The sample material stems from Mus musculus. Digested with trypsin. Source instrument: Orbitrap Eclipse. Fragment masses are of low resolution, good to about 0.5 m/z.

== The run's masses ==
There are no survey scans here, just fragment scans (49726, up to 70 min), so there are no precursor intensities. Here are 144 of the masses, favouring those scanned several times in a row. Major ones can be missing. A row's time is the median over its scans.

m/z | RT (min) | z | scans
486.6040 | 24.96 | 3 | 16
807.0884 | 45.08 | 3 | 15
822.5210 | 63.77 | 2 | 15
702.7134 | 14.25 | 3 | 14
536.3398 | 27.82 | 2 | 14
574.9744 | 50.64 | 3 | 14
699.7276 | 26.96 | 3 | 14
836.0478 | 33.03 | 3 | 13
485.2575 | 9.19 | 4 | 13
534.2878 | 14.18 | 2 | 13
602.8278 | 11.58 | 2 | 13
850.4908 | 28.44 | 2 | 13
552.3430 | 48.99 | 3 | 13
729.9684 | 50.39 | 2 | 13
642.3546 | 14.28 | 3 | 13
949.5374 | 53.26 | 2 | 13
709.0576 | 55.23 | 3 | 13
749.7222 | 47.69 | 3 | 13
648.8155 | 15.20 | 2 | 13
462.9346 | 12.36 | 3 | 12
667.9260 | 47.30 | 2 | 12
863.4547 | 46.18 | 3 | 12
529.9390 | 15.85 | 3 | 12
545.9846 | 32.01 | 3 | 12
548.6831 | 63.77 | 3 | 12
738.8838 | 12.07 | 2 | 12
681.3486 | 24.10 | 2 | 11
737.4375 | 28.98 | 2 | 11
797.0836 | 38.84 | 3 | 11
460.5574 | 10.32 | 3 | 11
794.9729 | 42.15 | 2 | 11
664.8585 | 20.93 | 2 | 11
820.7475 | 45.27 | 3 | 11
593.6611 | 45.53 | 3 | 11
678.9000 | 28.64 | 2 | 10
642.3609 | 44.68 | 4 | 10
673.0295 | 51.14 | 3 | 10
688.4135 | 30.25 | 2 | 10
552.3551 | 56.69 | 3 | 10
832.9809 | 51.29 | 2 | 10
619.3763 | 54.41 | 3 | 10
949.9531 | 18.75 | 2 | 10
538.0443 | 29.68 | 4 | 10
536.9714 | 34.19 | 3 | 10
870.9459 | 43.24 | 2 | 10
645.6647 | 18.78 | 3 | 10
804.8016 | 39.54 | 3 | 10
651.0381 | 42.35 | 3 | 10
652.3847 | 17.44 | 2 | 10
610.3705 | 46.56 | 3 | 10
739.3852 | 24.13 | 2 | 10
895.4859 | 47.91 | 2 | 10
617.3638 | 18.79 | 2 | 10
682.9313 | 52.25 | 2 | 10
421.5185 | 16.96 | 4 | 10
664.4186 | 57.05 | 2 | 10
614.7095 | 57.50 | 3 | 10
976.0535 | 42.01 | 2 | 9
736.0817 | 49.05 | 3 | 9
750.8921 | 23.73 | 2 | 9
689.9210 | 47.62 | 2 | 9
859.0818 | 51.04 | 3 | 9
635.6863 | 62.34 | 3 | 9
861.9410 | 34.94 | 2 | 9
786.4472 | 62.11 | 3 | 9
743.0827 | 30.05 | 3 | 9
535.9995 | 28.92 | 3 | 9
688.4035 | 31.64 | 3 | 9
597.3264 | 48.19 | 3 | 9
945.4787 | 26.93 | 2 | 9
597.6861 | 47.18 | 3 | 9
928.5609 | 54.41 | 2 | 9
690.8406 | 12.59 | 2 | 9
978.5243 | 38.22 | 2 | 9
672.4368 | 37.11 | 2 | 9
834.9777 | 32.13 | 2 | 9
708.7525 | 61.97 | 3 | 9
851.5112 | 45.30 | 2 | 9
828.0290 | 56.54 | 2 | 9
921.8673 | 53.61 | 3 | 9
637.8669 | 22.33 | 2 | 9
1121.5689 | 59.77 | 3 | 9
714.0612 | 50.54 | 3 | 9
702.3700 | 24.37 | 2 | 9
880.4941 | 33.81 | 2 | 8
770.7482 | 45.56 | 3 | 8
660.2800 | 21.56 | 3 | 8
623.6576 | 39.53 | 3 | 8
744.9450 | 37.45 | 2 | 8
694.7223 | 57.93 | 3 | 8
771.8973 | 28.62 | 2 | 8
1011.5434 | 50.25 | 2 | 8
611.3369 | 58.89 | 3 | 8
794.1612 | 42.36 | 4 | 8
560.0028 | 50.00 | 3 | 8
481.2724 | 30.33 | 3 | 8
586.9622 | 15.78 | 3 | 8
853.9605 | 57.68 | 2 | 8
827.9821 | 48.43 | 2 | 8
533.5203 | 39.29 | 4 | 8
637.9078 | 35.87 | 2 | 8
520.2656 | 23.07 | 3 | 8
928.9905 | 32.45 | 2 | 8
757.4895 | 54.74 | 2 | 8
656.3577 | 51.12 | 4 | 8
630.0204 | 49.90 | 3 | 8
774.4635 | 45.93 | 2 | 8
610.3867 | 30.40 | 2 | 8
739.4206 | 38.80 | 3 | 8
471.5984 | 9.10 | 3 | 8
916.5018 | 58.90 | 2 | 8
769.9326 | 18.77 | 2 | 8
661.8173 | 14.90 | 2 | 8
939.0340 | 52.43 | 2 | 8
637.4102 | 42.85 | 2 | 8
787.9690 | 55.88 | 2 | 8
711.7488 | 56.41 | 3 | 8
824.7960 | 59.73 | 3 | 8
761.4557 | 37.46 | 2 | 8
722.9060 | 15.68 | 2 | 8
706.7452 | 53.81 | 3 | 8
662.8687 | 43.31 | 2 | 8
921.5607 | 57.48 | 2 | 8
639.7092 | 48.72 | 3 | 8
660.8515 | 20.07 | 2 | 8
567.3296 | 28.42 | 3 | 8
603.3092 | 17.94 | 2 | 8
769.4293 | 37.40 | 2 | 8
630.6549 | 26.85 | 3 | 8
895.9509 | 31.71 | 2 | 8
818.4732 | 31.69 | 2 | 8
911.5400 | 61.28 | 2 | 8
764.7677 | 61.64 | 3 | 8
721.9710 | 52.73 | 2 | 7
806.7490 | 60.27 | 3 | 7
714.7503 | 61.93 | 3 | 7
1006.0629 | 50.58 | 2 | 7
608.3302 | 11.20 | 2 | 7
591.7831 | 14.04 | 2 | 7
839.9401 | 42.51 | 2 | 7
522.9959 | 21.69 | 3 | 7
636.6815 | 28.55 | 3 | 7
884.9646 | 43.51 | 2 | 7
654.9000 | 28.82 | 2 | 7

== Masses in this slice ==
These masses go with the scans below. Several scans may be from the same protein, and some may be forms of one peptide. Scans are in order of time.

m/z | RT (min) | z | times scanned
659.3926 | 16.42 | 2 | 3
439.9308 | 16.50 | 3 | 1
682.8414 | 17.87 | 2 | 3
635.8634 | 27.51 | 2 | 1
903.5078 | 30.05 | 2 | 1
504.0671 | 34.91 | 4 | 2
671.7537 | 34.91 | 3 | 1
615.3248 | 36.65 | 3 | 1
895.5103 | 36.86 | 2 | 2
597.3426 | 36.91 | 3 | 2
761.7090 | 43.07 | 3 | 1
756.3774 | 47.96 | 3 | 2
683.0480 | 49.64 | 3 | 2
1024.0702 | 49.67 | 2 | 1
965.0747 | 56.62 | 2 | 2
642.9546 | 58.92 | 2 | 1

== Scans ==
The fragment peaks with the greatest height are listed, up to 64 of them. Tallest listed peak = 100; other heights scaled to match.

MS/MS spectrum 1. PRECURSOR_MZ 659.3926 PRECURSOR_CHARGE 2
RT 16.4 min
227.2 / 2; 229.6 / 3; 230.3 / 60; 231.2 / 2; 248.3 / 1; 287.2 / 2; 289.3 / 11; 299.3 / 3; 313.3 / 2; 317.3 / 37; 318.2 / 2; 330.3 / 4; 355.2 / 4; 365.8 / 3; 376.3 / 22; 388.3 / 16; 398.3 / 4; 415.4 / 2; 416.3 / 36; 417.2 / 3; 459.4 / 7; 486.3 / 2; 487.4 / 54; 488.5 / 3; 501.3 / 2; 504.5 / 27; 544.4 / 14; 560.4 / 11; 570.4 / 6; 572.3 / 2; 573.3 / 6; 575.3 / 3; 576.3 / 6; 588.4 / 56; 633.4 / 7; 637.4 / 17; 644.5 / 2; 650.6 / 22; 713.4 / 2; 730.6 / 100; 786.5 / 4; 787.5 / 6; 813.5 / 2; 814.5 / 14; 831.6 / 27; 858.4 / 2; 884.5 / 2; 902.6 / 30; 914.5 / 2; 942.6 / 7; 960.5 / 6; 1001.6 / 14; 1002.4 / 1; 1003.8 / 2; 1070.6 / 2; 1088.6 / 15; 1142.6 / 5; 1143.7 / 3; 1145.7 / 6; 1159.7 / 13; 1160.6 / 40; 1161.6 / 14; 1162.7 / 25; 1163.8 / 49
Possible identities:
#1 [TMT6plex]-SVATPEQK[TMT6plex] (confidence 99%)
From: Glutathione hydrolase 1 proenzyme (Ggt1, Q60928)
Peaks accounted for: 730.6: y4 | 588.4: b4 | 487.4: b3 | 317.3: b1 | 416.3: b2 | 902.6: y6 | 504.5: y2 | 831.6: y5 | 376.3: y1 | 650.6: precursor-H2O^2 | 388.3: a2 | 814.5: b6 | 1001.6: y7 | 560.4: a4 | 289.3: a1 | 942.6: b7 | 459.4: a3 | 633.4: y3 | 570.4: b4-H2O | 398.3: b2-H2O | 786.5: a6 | 488.5: b3+i | 365.8: y4^2 | 417.2: b2+i | 486.3: y2-H2O

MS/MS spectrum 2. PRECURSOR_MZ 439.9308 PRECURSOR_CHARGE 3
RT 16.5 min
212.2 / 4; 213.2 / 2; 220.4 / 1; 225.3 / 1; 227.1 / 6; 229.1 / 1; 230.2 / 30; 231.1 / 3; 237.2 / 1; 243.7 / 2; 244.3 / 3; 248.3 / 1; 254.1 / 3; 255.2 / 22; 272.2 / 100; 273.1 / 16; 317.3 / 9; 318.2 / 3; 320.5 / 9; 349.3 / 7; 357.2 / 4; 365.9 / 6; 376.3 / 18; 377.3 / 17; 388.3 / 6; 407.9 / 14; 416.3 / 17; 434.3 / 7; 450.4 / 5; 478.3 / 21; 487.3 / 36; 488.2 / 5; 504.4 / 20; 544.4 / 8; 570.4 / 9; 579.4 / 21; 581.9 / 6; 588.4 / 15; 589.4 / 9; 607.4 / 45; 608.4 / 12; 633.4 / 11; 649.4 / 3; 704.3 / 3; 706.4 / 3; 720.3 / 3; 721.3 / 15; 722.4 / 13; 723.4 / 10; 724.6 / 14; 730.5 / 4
The same neutral mass as scan 1, in a different charge state and at about the same time. The peaks in common include scan 1's b3, b4, y1, y2, y3, y4 and y4^2.
Possible identities:
#1 [TMT6plex]-SVATPEQK[TMT6plex] (confidence 99%)
From: Glutathione hydrolase 1 proenzyme (Ggt1, Q60928)
Peaks accounted for: 487.3: b3 | 504.4: y2 | 376.3: y1 | 416.3: b2 or y5^2 | 588.4: b4 | 633.4: y3 | 317.3: b1 or y3^2 | 570.4: b4-H2O | 365.9: y4^2 | 388.3: a2 | 488.2: b3+i | 730.5: y4

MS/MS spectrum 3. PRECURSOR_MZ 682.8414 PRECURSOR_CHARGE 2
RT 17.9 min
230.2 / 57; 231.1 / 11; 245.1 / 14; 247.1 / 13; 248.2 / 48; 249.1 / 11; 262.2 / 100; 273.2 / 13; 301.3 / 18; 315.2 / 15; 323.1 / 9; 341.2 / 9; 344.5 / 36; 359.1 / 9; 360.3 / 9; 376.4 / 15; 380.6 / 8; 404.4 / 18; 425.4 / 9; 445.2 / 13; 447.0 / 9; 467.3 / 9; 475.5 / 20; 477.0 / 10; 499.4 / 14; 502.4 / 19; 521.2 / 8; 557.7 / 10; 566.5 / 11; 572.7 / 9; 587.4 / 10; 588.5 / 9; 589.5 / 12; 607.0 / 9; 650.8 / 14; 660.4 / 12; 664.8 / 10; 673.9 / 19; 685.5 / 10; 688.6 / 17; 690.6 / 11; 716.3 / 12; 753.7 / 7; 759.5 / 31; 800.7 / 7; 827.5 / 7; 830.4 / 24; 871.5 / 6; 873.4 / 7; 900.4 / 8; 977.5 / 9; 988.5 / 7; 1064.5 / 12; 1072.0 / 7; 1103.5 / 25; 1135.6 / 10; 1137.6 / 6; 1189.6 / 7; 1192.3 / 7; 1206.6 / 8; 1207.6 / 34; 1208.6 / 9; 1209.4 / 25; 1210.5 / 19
Possible identities:
#1 [TMT6plex]-ASGGWAAASDSR (confidence 99%)
From: Glutathione hydrolase 1 proenzyme (Ggt1, Q60928)
Peaks accounted for: 262.2: y2 | 759.5: b6 | 1103.5: b10 | 830.4: b7 | 502.4: b4 | 673.9: precursor-H2O^2 | 301.3: b1 | 688.6: b5 | 245.1: y2-NH3 | 445.2: b3 | 273.2: a1 | 1064.5: y11 | 660.4: a5 or y7-NH3 | 359.1: y3-H2O | 977.5: y10 | 988.5: b9 | 873.4: a8

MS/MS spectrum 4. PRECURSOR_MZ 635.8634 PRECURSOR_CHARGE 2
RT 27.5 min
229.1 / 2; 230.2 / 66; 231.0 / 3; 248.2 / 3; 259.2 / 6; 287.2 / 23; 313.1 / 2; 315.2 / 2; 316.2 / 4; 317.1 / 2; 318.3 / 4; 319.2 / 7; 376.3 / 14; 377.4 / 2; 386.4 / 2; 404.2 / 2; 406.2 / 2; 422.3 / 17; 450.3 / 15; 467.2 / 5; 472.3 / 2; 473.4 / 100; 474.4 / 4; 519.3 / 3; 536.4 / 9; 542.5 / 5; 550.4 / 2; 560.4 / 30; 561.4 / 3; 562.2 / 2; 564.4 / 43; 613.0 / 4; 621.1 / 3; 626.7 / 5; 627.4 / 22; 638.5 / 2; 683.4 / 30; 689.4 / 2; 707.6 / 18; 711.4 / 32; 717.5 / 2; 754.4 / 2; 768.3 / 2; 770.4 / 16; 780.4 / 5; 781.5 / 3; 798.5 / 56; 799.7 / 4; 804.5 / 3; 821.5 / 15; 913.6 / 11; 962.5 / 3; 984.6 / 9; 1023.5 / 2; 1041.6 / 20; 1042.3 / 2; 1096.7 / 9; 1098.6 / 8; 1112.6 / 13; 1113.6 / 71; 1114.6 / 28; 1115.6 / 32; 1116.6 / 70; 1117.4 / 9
Possible identities:
#1 [TMT6plex]-GYNFSPK[TMT6plex] (confidence 99%)
From: Glutathione hydrolase 1 proenzyme (Ggt1, Q60928)
Peaks accounted for: 473.4: y2 | 798.5: b5 | 564.4: b3 | 711.4: b4 | 560.4: y3 | 683.4: a4 | 287.2: b1 | 707.6: y4 | 422.3: a2 | 770.4: a5 | 450.3: b2 | 821.5: y5 | 376.3: y1 | 984.6: y6 | 536.4: a3 | 259.2: a1 | 780.4: b5-H2O | 474.4: y2+i | 804.5: y5-NH3 | 561.4: y3+i | 377.4: y1+i

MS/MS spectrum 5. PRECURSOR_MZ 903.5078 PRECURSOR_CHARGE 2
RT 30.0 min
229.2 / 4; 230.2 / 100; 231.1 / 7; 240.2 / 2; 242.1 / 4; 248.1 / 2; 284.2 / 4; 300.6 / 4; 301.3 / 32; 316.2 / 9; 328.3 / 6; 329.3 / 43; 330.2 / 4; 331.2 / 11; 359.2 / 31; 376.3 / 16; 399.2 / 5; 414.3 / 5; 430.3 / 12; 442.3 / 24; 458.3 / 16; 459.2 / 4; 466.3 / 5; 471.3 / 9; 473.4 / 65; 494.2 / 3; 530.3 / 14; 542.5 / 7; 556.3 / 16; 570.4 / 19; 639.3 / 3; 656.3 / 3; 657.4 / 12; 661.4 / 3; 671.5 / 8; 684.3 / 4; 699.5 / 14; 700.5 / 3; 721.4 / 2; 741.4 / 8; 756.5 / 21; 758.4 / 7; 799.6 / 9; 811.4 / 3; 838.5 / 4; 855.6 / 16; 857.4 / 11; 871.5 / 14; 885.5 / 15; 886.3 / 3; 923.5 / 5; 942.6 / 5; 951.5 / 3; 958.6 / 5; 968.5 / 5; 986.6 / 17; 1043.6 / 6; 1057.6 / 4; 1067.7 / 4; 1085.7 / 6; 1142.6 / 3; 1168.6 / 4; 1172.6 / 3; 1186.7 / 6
Possible identities:
#1 [TMT6plex]-VLQEGETVTM[Oxidation]PK[TMT6plex] (confidence 99%)
From: Glutathione hydrolase 1 proenzyme (Ggt1, Q60928)
Peaks accounted for: 473.4: y2 | 329.3: b1 | 301.3: a1 | 359.2: y1-NH3 | 442.3: b2 | 756.5: b5 | 570.4: b3 | 986.6: b7 | 376.3: y1 | 885.5: b6 | 699.5: b4 | 671.5: a4 | 542.5: a3 | 1186.7: b9 | 1085.7: b8 | 968.5: b7-H2O | 958.6: a7 | 414.3: a2 | 1057.6: a8 | 1168.6: b9-H2O | 1067.7: b8-H2O | 700.5: b4+i | 886.3: b6+i | 721.4: y4

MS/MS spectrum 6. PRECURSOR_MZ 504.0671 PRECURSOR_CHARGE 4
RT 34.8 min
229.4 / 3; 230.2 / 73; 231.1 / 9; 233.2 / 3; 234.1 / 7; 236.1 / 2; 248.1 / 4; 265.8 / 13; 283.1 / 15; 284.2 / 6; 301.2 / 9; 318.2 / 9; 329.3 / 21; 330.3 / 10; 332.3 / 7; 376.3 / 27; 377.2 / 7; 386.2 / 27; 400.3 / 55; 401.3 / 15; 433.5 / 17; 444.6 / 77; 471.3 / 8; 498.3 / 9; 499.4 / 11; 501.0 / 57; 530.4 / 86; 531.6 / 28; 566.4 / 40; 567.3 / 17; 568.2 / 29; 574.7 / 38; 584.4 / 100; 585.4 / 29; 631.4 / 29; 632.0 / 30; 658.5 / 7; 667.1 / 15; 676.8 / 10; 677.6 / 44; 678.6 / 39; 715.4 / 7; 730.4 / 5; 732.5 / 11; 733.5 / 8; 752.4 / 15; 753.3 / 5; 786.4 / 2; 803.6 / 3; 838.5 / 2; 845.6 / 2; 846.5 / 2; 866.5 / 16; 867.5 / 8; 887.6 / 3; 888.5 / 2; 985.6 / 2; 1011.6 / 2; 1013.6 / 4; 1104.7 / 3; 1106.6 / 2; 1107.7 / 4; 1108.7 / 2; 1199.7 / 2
Possible identities:
#1 [TMT6plex]-VAPSPANFIK[TMT6plex]PGK[TMT6plex] (confidence 99%)
From: Glutathione hydrolase 1 proenzyme (Ggt1, Q60928)
Peaks accounted for: 584.4: b4 | 530.4: y3 | 444.6: y4^2 | 501.0: y5^2 | 400.3: b2 | 566.4: b4-H2O | 574.7: y6^2 | 585.4: b4+i | 631.4: y7^2 | 531.6: y3+i | 376.3: y1 | 329.3: b1 | 567.3: b4-H2O+i | 866.5: b7 | 667.1: y8^2 | 401.3: b2+i | 752.4: b6 | 265.8: y3^2 | 498.3: b8-H2O^2 | 301.2: a1 | 867.5: b7+i | 715.4: y9^2 | 377.2: y1+i | 753.3: b6+i | 1013.6: b8 | 887.6: y4 | 888.5: y4+i

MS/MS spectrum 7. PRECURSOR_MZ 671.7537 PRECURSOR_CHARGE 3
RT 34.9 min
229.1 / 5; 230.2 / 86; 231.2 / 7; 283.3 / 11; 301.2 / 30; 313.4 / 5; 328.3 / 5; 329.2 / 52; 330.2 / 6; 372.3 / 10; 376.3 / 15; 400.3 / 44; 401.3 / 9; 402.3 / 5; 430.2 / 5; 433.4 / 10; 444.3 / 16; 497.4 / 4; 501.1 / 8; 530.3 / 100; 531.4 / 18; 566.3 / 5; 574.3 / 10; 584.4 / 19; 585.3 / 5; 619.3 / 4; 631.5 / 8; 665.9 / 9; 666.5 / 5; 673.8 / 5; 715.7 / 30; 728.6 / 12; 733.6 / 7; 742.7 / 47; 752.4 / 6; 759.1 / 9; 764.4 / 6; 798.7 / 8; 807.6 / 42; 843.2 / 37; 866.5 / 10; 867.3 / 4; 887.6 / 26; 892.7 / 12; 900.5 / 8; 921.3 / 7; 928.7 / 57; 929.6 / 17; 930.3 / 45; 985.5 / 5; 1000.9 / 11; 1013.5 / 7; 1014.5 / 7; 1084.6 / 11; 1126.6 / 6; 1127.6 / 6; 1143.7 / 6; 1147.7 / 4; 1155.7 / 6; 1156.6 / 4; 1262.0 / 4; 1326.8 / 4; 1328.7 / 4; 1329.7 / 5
The same neutral mass as scan 6, in a different charge state and at about the same time. Shared peaks include that scan's b7, b8, y1, y3, y4, y6^2, y7^2 and y9^2.
Possible identities:
#1 [TMT6plex]-VAPSPANFIK[TMT6plex]PGK[TMT6plex] (confidence 99%)
From: Glutathione hydrolase 1 proenzyme (Ggt1, Q60928)
Peaks accounted for: 530.3: y3 | 329.2: b1 | 742.7: b10^2 | 400.3: b2 | 807.6: y11^2 | 843.2: y12^2 | 301.2: a1 | 715.7: y9^2 | 887.6: y4 | 584.4: b4 | 531.4: y3+i | 376.3: y1 | 866.5: b7 | 574.3: y6^2 | 372.3: a2 | 433.4: y2 | 665.9: precursor-H2O^3 | 759.1: y10^2 | 401.3: b2+i | 798.7: y11-H2O^2 | 631.5: y7^2 | 1013.5: b8 | 733.6: b10-H2O^2 | 1126.6: b9 | 752.4: b6 | 585.3: b4+i | 566.3: b4-H2O | 497.4: b3 | 1147.7: y6

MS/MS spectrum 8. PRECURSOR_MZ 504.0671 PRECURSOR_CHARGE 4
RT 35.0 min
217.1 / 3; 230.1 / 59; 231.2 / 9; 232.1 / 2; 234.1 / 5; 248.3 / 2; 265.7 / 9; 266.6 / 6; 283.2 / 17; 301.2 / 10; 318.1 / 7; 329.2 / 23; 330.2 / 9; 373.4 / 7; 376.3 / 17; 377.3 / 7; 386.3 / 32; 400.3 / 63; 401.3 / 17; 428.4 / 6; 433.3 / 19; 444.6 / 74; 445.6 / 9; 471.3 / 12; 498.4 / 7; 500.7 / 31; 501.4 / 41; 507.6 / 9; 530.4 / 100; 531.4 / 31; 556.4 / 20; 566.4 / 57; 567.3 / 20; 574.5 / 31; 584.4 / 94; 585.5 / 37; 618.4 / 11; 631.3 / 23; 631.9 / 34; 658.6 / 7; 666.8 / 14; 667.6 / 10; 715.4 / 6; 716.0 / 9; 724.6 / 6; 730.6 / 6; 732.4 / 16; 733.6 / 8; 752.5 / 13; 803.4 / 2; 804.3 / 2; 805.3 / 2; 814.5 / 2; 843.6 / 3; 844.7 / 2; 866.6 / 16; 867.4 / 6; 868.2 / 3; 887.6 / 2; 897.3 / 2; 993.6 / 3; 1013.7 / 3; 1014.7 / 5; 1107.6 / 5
Same precursor as scan 6 and at about the same time. Recurring here: that scan's y3, y3^2, y4, y4^2, y6^2, y7^2, y8^2 and y9^2.
Possible identities:
#1 [TMT6plex]-VAPSPANFIK[TMT6plex]PGK[TMT6plex] (confidence 99%)
From: Glutathione hydrolase 1 proenzyme (Ggt1, Q60928)
Peaks accounted for: 530.4: y3 | 584.4: b4 | 444.6: y4^2 | 400.3: b2 | 566.4: b4-H2O | 585.5: b4+i | 531.4: y3+i | 574.5: y6^2 | 329.2: b1 | 631.3: y7^2 | 567.3: b4-H2O+i | 433.3: y2 | 376.3: y1 | 401.3: b2+i | 866.6: b7 | 666.8: y8^2 | 752.5: b6 | 301.2: a1 | 265.7: y3^2 | 507.6: b8^2 | 498.4: b8-H2O^2 | 867.4: b7+i | 715.4: y9^2 | 217.1: y2^2 | 1013.7: b8 | 887.6: y4

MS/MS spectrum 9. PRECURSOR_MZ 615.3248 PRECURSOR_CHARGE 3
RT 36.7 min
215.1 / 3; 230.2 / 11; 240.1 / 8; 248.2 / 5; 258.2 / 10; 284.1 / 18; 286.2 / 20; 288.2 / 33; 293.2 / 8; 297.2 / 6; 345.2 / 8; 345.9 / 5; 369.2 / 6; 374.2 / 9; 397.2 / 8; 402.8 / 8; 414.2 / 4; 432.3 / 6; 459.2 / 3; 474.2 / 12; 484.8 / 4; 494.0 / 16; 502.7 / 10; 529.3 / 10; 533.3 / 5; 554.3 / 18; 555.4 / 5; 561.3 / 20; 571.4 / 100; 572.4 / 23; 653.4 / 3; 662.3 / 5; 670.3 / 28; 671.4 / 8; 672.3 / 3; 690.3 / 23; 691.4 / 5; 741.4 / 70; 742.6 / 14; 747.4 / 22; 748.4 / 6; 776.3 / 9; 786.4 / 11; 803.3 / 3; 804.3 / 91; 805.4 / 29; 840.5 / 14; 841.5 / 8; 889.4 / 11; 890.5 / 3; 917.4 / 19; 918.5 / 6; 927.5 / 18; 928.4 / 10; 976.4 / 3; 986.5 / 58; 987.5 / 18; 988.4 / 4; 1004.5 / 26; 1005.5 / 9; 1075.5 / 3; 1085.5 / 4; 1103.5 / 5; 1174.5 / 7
Possible identities:
#1 [TMT6plex]-DSEEGGLSVAVPGEIR (confidence 99%)
From: Glutathione hydrolase 1 proenzyme (Ggt1, Q60928)
Peaks accounted for: 571.4: y5 | 804.3: b6 | 741.4: y7 | 986.5: b8-H2O | 288.2: y2 | 805.4: b6+i | 670.3: y6 | 1004.5: b8 | 690.3: b4 | 572.4: y5+i | 747.4: b5 | 286.2: y5^2 | 561.3: b3 | 917.4: b7 | 927.5: y9 | 554.3: y5-NH3 | 987.5: b8-H2O+i | 494.0: b8-H2O^2 | 742.6: y7+i | 840.5: y8 | 474.2: y4 | 889.4: a7 | 786.4: b6-H2O | 502.7: b8^2 | 928.4: y9+i | 374.2: b5^2 | 776.3: a6 | 1005.5: b8+i | 671.4: y6+i | 841.5: y8+i | 345.2: b1 | 1174.5: b10 | 432.3: b2 | 748.4: b5+i | 918.5: b7+i | 1103.5: b9 | 533.3: a3 | 662.3: a4 | 691.4: b4+i | 555.4: y5-NH3+i | 414.2: b2-H2O | 1085.5: b9-H2O | 653.4: y6-NH3

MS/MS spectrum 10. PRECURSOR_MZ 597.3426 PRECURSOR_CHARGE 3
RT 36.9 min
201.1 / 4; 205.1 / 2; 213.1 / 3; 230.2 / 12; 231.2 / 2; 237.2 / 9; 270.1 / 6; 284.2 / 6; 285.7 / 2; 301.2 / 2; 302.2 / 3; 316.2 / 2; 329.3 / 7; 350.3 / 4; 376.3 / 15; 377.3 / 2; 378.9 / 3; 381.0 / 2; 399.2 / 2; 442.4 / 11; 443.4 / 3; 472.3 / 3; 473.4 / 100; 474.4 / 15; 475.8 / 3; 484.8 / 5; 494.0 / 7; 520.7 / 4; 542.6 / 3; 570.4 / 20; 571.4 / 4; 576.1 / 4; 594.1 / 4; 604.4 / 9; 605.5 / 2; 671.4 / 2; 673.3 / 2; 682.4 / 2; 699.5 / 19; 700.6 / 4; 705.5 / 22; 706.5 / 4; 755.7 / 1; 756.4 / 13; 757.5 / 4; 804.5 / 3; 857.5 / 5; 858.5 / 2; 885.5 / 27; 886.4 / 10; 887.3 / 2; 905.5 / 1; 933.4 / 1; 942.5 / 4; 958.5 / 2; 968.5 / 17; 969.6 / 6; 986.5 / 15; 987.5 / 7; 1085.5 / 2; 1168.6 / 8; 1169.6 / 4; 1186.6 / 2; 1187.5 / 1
Compared with scan 5, this peptide measures about 16.00 Da lighter. Shared peaks include scan 5's b4, b5, b6, b7, b8, b9, y1 and y2. Shifted by that mass: that scan's y4 to 705.5.
Possible identities:
#1 [TMT6plex]-VLQEGETVTMPK[TMT6plex] (confidence 99%)
From: Glutathione hydrolase 1 proenzyme (Ggt1, Q60928)
Peaks accounted for: 473.4: y2 | 885.5: b6 | 705.5: y4 | 570.4: b3 | 699.5: b4 | 968.5: b7-H2O | 474.4: y2+i | 376.3: y1 | 986.5: b7 | 756.4: b5 | 442.4: b2 | 886.4: b6+i | 604.4: y3 | 237.2: y2^2 | 1168.6: b9-H2O | 329.3: b1 | 987.5: b7+i | 494.0: b7^2 | 969.6: b7-H2O+i | 484.8: b7-H2O^2 | 706.5: y4+i | 700.6: b4+i | 757.5: b5+i | 571.4: b3+i | 1169.6: b9-H2O+i | 594.1: b9^2 | 804.5: y5 | 1085.5: b8 | 671.4: a4 | 301.2: a1 | 605.5: y3+i | 1186.6: b9 | 377.3: y1+i | 1187.5: b9+i | 905.5: y6

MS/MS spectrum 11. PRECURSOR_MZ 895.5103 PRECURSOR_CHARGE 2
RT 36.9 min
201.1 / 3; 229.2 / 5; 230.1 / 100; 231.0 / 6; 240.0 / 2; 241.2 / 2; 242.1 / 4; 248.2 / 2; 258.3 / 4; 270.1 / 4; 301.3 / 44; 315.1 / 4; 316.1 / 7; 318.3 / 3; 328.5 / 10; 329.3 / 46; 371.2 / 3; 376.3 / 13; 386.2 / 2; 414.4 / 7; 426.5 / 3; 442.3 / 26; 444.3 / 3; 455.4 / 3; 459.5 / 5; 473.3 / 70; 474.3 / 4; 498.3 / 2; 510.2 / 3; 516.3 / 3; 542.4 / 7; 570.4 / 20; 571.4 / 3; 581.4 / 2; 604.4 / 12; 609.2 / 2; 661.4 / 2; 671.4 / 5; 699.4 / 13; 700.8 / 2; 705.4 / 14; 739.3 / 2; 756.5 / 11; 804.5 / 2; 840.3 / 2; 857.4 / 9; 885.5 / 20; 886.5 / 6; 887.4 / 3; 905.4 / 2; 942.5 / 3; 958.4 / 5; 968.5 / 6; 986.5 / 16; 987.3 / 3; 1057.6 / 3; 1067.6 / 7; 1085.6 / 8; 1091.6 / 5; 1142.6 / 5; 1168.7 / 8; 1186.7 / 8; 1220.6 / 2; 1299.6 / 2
Same neutral mass as scan 10, at another charge and at about the same time. The peaks in common include scan 10's b7, b8, b9, y1, y2, y3, y4 and y5.
Possible identities:
#1 [TMT6plex]-VLQEGETVTMPK[TMT6plex] (confidence 99%)
From: Glutathione hydrolase 1 proenzyme (Ggt1, Q60928)
Peaks accounted for: 473.3: y2 | 329.3: b1 | 301.3: a1 | 442.3: b2 | 885.5: b6 | 570.4: b3 | 986.5: b7 | 705.4: y4 | 376.3: y1 | 699.4: b4 | 604.4: y3 | 756.5: b5 | 857.4: a6 | 1186.7: b9 | 1168.7: b9-H2O | 1085.6: b8 | 542.4: a3 | 1067.6: b8-H2O | 414.4: a2 | 968.5: b7-H2O | 671.4: a4 | 1091.6: y8 | 474.3: y2+i | 1057.6: a8 | 571.4: b3+i | 987.3: b7+i | 804.5: y5

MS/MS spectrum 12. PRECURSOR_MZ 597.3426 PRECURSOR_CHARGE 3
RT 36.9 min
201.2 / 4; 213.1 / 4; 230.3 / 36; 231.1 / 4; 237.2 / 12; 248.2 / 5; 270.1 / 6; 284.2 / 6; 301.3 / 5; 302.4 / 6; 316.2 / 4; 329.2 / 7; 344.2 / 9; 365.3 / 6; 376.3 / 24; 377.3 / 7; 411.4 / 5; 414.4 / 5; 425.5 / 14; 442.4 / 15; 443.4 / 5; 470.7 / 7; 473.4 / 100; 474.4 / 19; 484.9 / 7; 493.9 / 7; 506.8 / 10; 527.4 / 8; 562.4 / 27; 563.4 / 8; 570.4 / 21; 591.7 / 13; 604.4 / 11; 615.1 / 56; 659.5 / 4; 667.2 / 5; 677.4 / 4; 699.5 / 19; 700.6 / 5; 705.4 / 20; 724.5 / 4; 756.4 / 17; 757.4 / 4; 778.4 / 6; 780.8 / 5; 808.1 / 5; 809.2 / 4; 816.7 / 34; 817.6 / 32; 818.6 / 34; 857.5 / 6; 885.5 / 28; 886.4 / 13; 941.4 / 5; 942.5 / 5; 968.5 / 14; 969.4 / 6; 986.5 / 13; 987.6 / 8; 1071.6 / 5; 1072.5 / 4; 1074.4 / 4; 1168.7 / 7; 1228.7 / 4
Same precursor as scan 10 and at about the same time. The peaks in common include that scan's b6, b7, b7^2, y1, y2, y2^2, y3 and y4.
Possible identities:
#1 [TMT6plex]-VLQEGETVTMPK[TMT6plex] (confidence 99%)
From: Glutathione hydrolase 1 proenzyme (Ggt1, Q60928)
Peaks accounted for: 473.4: y2 | 885.5: b6 | 376.3: y1 | 570.4: b3 | 705.4: y4 | 474.4: y2+i | 699.5: b4 | 756.4: b5 | 442.4: b2 | 968.5: b7-H2O | 986.5: b7 | 591.7: precursor-H2O^3 | 886.4: b6+i | 237.2: y2^2 | 604.4: y3 | 987.6: b7+i | 329.2: b1 | 1168.7: b9-H2O | 493.9: b7^2 | 484.9: b7-H2O^2 | 377.3: y1+i | 969.4: b7-H2O+i | 700.6: b4+i | 301.3: a1 | 414.4: a2 | 659.5: b10^2 | 757.4: b5+i

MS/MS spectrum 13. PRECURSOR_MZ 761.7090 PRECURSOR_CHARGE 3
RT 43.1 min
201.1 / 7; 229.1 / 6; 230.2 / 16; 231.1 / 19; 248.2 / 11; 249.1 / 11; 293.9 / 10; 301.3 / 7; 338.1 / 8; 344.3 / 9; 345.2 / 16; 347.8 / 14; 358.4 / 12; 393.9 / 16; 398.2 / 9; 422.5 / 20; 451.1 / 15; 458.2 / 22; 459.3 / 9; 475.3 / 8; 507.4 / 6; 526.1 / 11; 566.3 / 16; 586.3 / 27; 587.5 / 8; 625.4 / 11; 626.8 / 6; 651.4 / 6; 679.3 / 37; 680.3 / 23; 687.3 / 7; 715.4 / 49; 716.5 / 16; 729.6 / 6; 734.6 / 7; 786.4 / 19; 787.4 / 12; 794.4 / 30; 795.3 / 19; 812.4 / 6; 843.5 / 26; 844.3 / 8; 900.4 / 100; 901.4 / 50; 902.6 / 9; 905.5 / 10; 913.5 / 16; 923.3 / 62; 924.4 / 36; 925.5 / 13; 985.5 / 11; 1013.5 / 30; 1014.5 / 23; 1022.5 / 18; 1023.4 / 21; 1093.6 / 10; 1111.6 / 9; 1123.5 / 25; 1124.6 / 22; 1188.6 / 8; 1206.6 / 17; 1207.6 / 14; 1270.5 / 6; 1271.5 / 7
Possible identities:
#1 [TMT6plex]-DIQEAGGIM[Oxidation]TVEDLNNYR (confidence 99%)
From: Glutathione hydrolase 1 proenzyme (Ggt1, Q60928)
Peaks accounted for: 900.4: b7 | 923.3: y7 | 901.4: b7+i | 715.4: b4 | 679.3: y5 | 924.4: y7+i | 1013.5: b8 | 794.4: y6 | 586.3: b3 | 843.5: b6 | 1123.5: y9 | 1014.5: b8+i | 1124.6: y9+i | 458.2: b2 | 795.3: y6+i | 786.4: b5 | 1022.5: y8 | 913.5: y16^2 | 566.3: y4 | 345.2: b1 | 393.9: b5^2 | 716.5: b4+i | 787.4: b5+i | 985.5: a8 | 459.3: b2+i | 844.3: b6+i | 338.1: y2 | 687.3: a4 | 1270.5: y10 | 507.4: b8^2 | 626.8: y10-H2O^2

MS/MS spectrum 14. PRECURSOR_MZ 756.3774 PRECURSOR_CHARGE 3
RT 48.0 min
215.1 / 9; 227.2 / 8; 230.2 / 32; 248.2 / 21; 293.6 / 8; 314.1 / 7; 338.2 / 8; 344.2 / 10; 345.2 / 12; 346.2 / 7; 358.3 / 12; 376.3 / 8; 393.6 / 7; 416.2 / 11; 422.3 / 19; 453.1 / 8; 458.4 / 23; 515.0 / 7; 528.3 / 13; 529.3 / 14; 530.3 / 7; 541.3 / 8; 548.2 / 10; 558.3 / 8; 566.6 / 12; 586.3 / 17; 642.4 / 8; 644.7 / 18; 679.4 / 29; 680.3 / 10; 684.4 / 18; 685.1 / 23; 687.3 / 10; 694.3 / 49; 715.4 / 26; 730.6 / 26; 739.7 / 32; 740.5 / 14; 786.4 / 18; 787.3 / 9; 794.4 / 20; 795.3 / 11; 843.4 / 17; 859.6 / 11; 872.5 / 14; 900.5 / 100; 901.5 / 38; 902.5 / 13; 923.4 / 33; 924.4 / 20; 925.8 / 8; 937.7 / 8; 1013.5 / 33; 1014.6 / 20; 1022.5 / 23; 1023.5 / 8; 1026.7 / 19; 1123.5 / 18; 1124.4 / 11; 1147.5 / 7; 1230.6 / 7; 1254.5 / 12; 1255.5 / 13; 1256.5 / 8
Relative to scan 13, this peptide measures about 15.99 Da lighter. The peaks in common include that scan's b7, b8, y2, y5, y6, y7, y8 and y9. Shifted by that mass: scan 13's y10 to 1254.5.
Possible identities:
#1 [TMT6plex]-DIQEAGGIMTVEDLNNYR (confidence 99%)
From: Glutathione hydrolase 1 proenzyme (Ggt1, Q60928)
Peaks accounted for: 900.5: b7 | 901.5: b7+i | 923.4: y7 | 1013.5: b8 | 679.4: y5 | 715.4: b4 | 1022.5: y8 | 458.4: b2 | 794.4: y6 | 924.4: y7+i | 1014.6: b8+i | 684.4: y11^2 | 786.4: b5 | 1123.5: y9 | 843.4: b6 | 586.3: b3 | 872.5: a7 | 1254.5: y10 | 345.2: b1 | 358.3: b4^2 | 795.3: y6+i | 1124.4: y9+i | 548.2: y4-H2O | 680.3: y5+i | 787.3: b5+i | 338.2: y2 | 1023.5: y8+i | 558.3: a3

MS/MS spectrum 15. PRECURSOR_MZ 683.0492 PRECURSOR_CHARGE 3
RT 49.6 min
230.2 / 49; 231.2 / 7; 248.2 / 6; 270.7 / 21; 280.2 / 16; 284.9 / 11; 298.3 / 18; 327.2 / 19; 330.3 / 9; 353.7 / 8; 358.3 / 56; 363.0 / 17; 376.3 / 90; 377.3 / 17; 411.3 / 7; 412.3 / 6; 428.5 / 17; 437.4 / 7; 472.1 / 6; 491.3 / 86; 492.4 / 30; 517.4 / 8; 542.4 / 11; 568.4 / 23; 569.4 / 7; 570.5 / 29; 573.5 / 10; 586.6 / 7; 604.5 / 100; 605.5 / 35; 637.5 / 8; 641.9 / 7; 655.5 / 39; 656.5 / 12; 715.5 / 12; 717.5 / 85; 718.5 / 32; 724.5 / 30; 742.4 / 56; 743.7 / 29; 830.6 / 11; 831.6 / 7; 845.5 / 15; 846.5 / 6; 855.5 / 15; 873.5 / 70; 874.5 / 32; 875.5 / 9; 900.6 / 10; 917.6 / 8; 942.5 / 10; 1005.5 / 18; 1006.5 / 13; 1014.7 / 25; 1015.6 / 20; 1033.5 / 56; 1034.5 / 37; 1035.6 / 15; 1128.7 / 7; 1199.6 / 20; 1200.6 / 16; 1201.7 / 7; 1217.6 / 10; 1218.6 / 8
Possible identities:
#1 [TMT6plex]-QPLSSMC[Carbamidomethyl]PSIILDK[TMT6plex] (confidence 99%)
From: Glutathione hydrolase 1 proenzyme (Ggt1, Q60928)
Peaks accounted for: 604.5: y3 | 376.3: y1 | 491.3: y2 | 717.5: y4 | 873.5: b6 | 358.3: b1 | 742.4: b5 | 1033.5: b7 | 655.5: b4 | 1034.5: b7+i | 605.5: y3+i | 874.5: b6+i | 718.5: y4+i | 724.5: b5-H2O | 492.4: y2+i | 1014.7: y7 | 568.4: b3 | 1015.6: y7+i | 377.3: y1+i | 855.5: b6-H2O | 845.5: y13^2 or a6 | 656.5: b4+i | 284.9: b3^2 | 830.6: y5 | 1217.6: b9 | 900.6: y6-NH3 | 330.3: a1 | 917.6: y6 | 637.5: b4-H2O | 517.4: b7^2 | 1218.6: b9+i | 831.6: y5+i | 569.4: b3+i | 586.6: y3-H2O

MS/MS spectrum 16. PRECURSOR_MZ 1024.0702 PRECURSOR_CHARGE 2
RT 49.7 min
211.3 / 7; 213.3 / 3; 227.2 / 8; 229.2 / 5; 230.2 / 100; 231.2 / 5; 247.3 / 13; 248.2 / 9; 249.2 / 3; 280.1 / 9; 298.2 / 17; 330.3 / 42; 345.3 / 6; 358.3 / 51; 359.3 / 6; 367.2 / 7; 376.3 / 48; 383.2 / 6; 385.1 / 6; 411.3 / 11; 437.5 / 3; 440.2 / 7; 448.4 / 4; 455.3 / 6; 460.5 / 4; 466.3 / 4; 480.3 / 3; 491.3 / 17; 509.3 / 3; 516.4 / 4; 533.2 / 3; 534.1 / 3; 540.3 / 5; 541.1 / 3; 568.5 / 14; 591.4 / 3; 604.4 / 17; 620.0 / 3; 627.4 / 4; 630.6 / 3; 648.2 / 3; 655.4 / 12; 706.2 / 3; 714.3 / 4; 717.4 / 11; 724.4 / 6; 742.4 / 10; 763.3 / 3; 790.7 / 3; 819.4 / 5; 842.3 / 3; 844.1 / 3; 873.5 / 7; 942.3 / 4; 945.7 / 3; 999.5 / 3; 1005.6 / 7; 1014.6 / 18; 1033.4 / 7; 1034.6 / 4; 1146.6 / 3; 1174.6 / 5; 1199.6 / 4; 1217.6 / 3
The same neutral mass as scan 15, in a different charge state and at about the same time. The peaks in common include that scan's b6, b7, b9, y1, y2, y3, y4 and y7.
Possible identities:
#1 [TMT6plex]-QPLSSMC[Carbamidomethyl]PSIILDK[TMT6plex] (confidence 99%)
From: Glutathione hydrolase 1 proenzyme (Ggt1, Q60928)
Peaks accounted for: 358.3: b1 | 376.3: y1 | 330.3: a1 | 1014.6: y7 | 491.3: y2 | 604.4: y3 | 568.5: b3 | 655.4: b4 | 717.4: y4 | 742.4: b5 | 873.5: b6 | 1033.4: b7 | 724.4: b5-H2O | 455.3: b2 | 540.3: a3 | 1174.6: y8 | 627.4: a4 | 1199.6: b9-H2O | 1034.6: b7+i | 1217.6: b9

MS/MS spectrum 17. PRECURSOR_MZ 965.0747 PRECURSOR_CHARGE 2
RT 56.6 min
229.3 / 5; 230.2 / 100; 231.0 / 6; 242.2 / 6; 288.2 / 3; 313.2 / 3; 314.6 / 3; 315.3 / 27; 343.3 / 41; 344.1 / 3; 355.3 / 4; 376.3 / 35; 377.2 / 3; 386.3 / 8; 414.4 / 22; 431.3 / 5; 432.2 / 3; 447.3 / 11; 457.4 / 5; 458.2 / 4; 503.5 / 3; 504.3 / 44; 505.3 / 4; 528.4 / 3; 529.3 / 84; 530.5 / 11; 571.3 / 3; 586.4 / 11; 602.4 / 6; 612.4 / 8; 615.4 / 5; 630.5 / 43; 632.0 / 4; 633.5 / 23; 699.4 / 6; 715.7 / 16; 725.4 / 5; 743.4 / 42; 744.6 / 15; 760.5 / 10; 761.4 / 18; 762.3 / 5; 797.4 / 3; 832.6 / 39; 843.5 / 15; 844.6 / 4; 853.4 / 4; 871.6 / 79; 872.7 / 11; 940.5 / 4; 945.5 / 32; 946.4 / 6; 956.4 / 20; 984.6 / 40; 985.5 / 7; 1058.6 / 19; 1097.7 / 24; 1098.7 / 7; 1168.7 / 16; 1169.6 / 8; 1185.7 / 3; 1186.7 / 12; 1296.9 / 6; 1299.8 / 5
Possible identities:
#1 [TMT6plex]-LADTLQILAQEGAK[TMT6plex] (confidence 99%)
From: Glutathione hydrolase 1 proenzyme (Ggt1, Q60928)
Peaks accounted for: 529.3: b3 | 871.6: b6 | 504.3: y3 | 630.5: b4 | 743.4: b5 | 343.3: b1 | 984.6: b7 | 832.6: y6 | 376.3: y1 | 945.5: y7 | 315.3: a1 | 1097.7: b8 | 633.5: y4 | 414.4: b2 | 1058.6: y8 | 761.4: y5 | 1168.7: b9 | 843.5: a6 | 744.6: b5+i | 1186.7: y9 | 447.3: y2 | 530.5: b3+i | 872.7: b6+i | 1169.6: b9+i | 386.3: a2 | 612.4: b4-H2O | 985.5: b7+i | 1098.7: b8+i | 1296.9: b10 | 946.4: y7+i | 602.4: a4 | 725.4: b5-H2O | 615.4: y4-H2O | 762.3: y5+i | 1299.8: y10 | 505.3: y3+i | 853.4: b6-H2O | 377.2: y1+i

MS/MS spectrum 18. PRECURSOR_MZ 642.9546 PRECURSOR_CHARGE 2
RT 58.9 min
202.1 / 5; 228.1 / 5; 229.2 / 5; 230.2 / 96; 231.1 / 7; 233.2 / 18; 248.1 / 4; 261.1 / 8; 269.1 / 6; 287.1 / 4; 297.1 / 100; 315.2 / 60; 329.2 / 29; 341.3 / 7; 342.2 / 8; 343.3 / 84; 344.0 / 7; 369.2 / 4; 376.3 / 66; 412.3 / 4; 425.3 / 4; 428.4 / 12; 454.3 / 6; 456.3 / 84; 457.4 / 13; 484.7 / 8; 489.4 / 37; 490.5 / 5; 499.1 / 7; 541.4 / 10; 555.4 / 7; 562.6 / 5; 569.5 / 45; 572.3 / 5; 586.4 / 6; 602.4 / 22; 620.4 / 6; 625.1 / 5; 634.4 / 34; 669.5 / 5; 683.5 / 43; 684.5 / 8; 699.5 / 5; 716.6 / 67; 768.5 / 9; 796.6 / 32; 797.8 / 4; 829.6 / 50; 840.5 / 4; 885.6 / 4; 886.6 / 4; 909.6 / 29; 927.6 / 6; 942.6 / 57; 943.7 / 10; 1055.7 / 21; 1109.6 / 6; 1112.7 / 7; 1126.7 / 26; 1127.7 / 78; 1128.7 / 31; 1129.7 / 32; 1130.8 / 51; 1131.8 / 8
Possible identities:
#1 [TMT6plex]-LLINLLK[TMT6plex] (confidence 50%)
#2 [TMT6plex]-LILNILK[TMT6plex] (confidence 50%)
The sequence fits with Ile and with Leu.
From: Glutathione hydrolase 1 proenzyme (Ggt1, Q60928) (or a close relative)
Peaks accounted for, assuming the first: 456.3: b2 | 343.3: b1 | 716.6: y4 | 376.3: y1 | 315.2: a1 | 942.6: y6 | 829.6: y5 | 569.5: b3 | 683.5: b4 | 489.4: y2 | 634.4: precursor-H2O^2 | 796.6: b5 | 909.6: b6 | 602.4: y3 | 457.4: b2+i | 428.4: a2 | 943.7: y6+i | 541.4: a3 | 768.5: a5 | 684.5: b4+i | 490.5: y2+i | 699.5: y4-NH3

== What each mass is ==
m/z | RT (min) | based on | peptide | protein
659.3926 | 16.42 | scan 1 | [TMT6plex]-SVATPEQK[TMT6plex] | Ggt1
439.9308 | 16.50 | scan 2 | [TMT6plex]-SVATPEQK[TMT6plex] | Ggt1
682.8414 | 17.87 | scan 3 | [TMT6plex]-ASGGWAAASDSR | Ggt1
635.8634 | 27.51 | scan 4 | [TMT6plex]-GYNFSPK[TMT6plex] | Ggt1
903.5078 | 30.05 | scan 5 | [TMT6plex]-VLQEGETVTM[Oxidation]PK[TMT6plex] | Ggt1
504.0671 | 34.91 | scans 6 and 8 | [TMT6plex]-VAPSPANFIK[TMT6plex]PGK[TMT6plex] | Ggt1
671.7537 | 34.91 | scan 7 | [TMT6plex]-VAPSPANFIK[TMT6plex]PGK[TMT6plex] | Ggt1
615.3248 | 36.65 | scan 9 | [TMT6plex]-DSEEGGLSVAVPGEIR | Ggt1
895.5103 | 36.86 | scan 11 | [TMT6plex]-VLQEGETVTMPK[TMT6plex] | Ggt1
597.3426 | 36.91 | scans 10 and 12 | [TMT6plex]-VLQEGETVTMPK[TMT6plex] | Ggt1
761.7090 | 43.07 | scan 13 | [TMT6plex]-DIQEAGGIM[Oxidation]TVEDLNNYR | Ggt1
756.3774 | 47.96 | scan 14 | [TMT6plex]-DIQEAGGIMTVEDLNNYR | Ggt1
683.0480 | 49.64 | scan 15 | [TMT6plex]-QPLSSMC[Carbamidomethyl]PSIILDK[TMT6plex] | Ggt1
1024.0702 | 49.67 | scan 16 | [TMT6plex]-QPLSSMC[Carbamidomethyl]PSIILDK[TMT6plex] | Ggt1
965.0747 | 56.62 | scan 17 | [TMT6plex]-LADTLQILAQEGAK[TMT6plex] | Ggt1
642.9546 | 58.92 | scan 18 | [TMT6plex]-LLINLLK[TMT6plex] (I or L uncertain) | Ggt1 (or a close relative)

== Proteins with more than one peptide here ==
- Scans 1, 2, 3, 4, 5, 6, 7, 8, 9, 10, 11, 12, 13, 14, 15, 16, 17 and 18: 10 peptides of Glutathione hydrolase 1 proenzyme (Ggt1, Q60928). These scans cover residues 123-138, 200-225, 239-256, 287-308, 434-460 and 549-560 of its 568 residues. 1 of the peptides could also come from a close relative.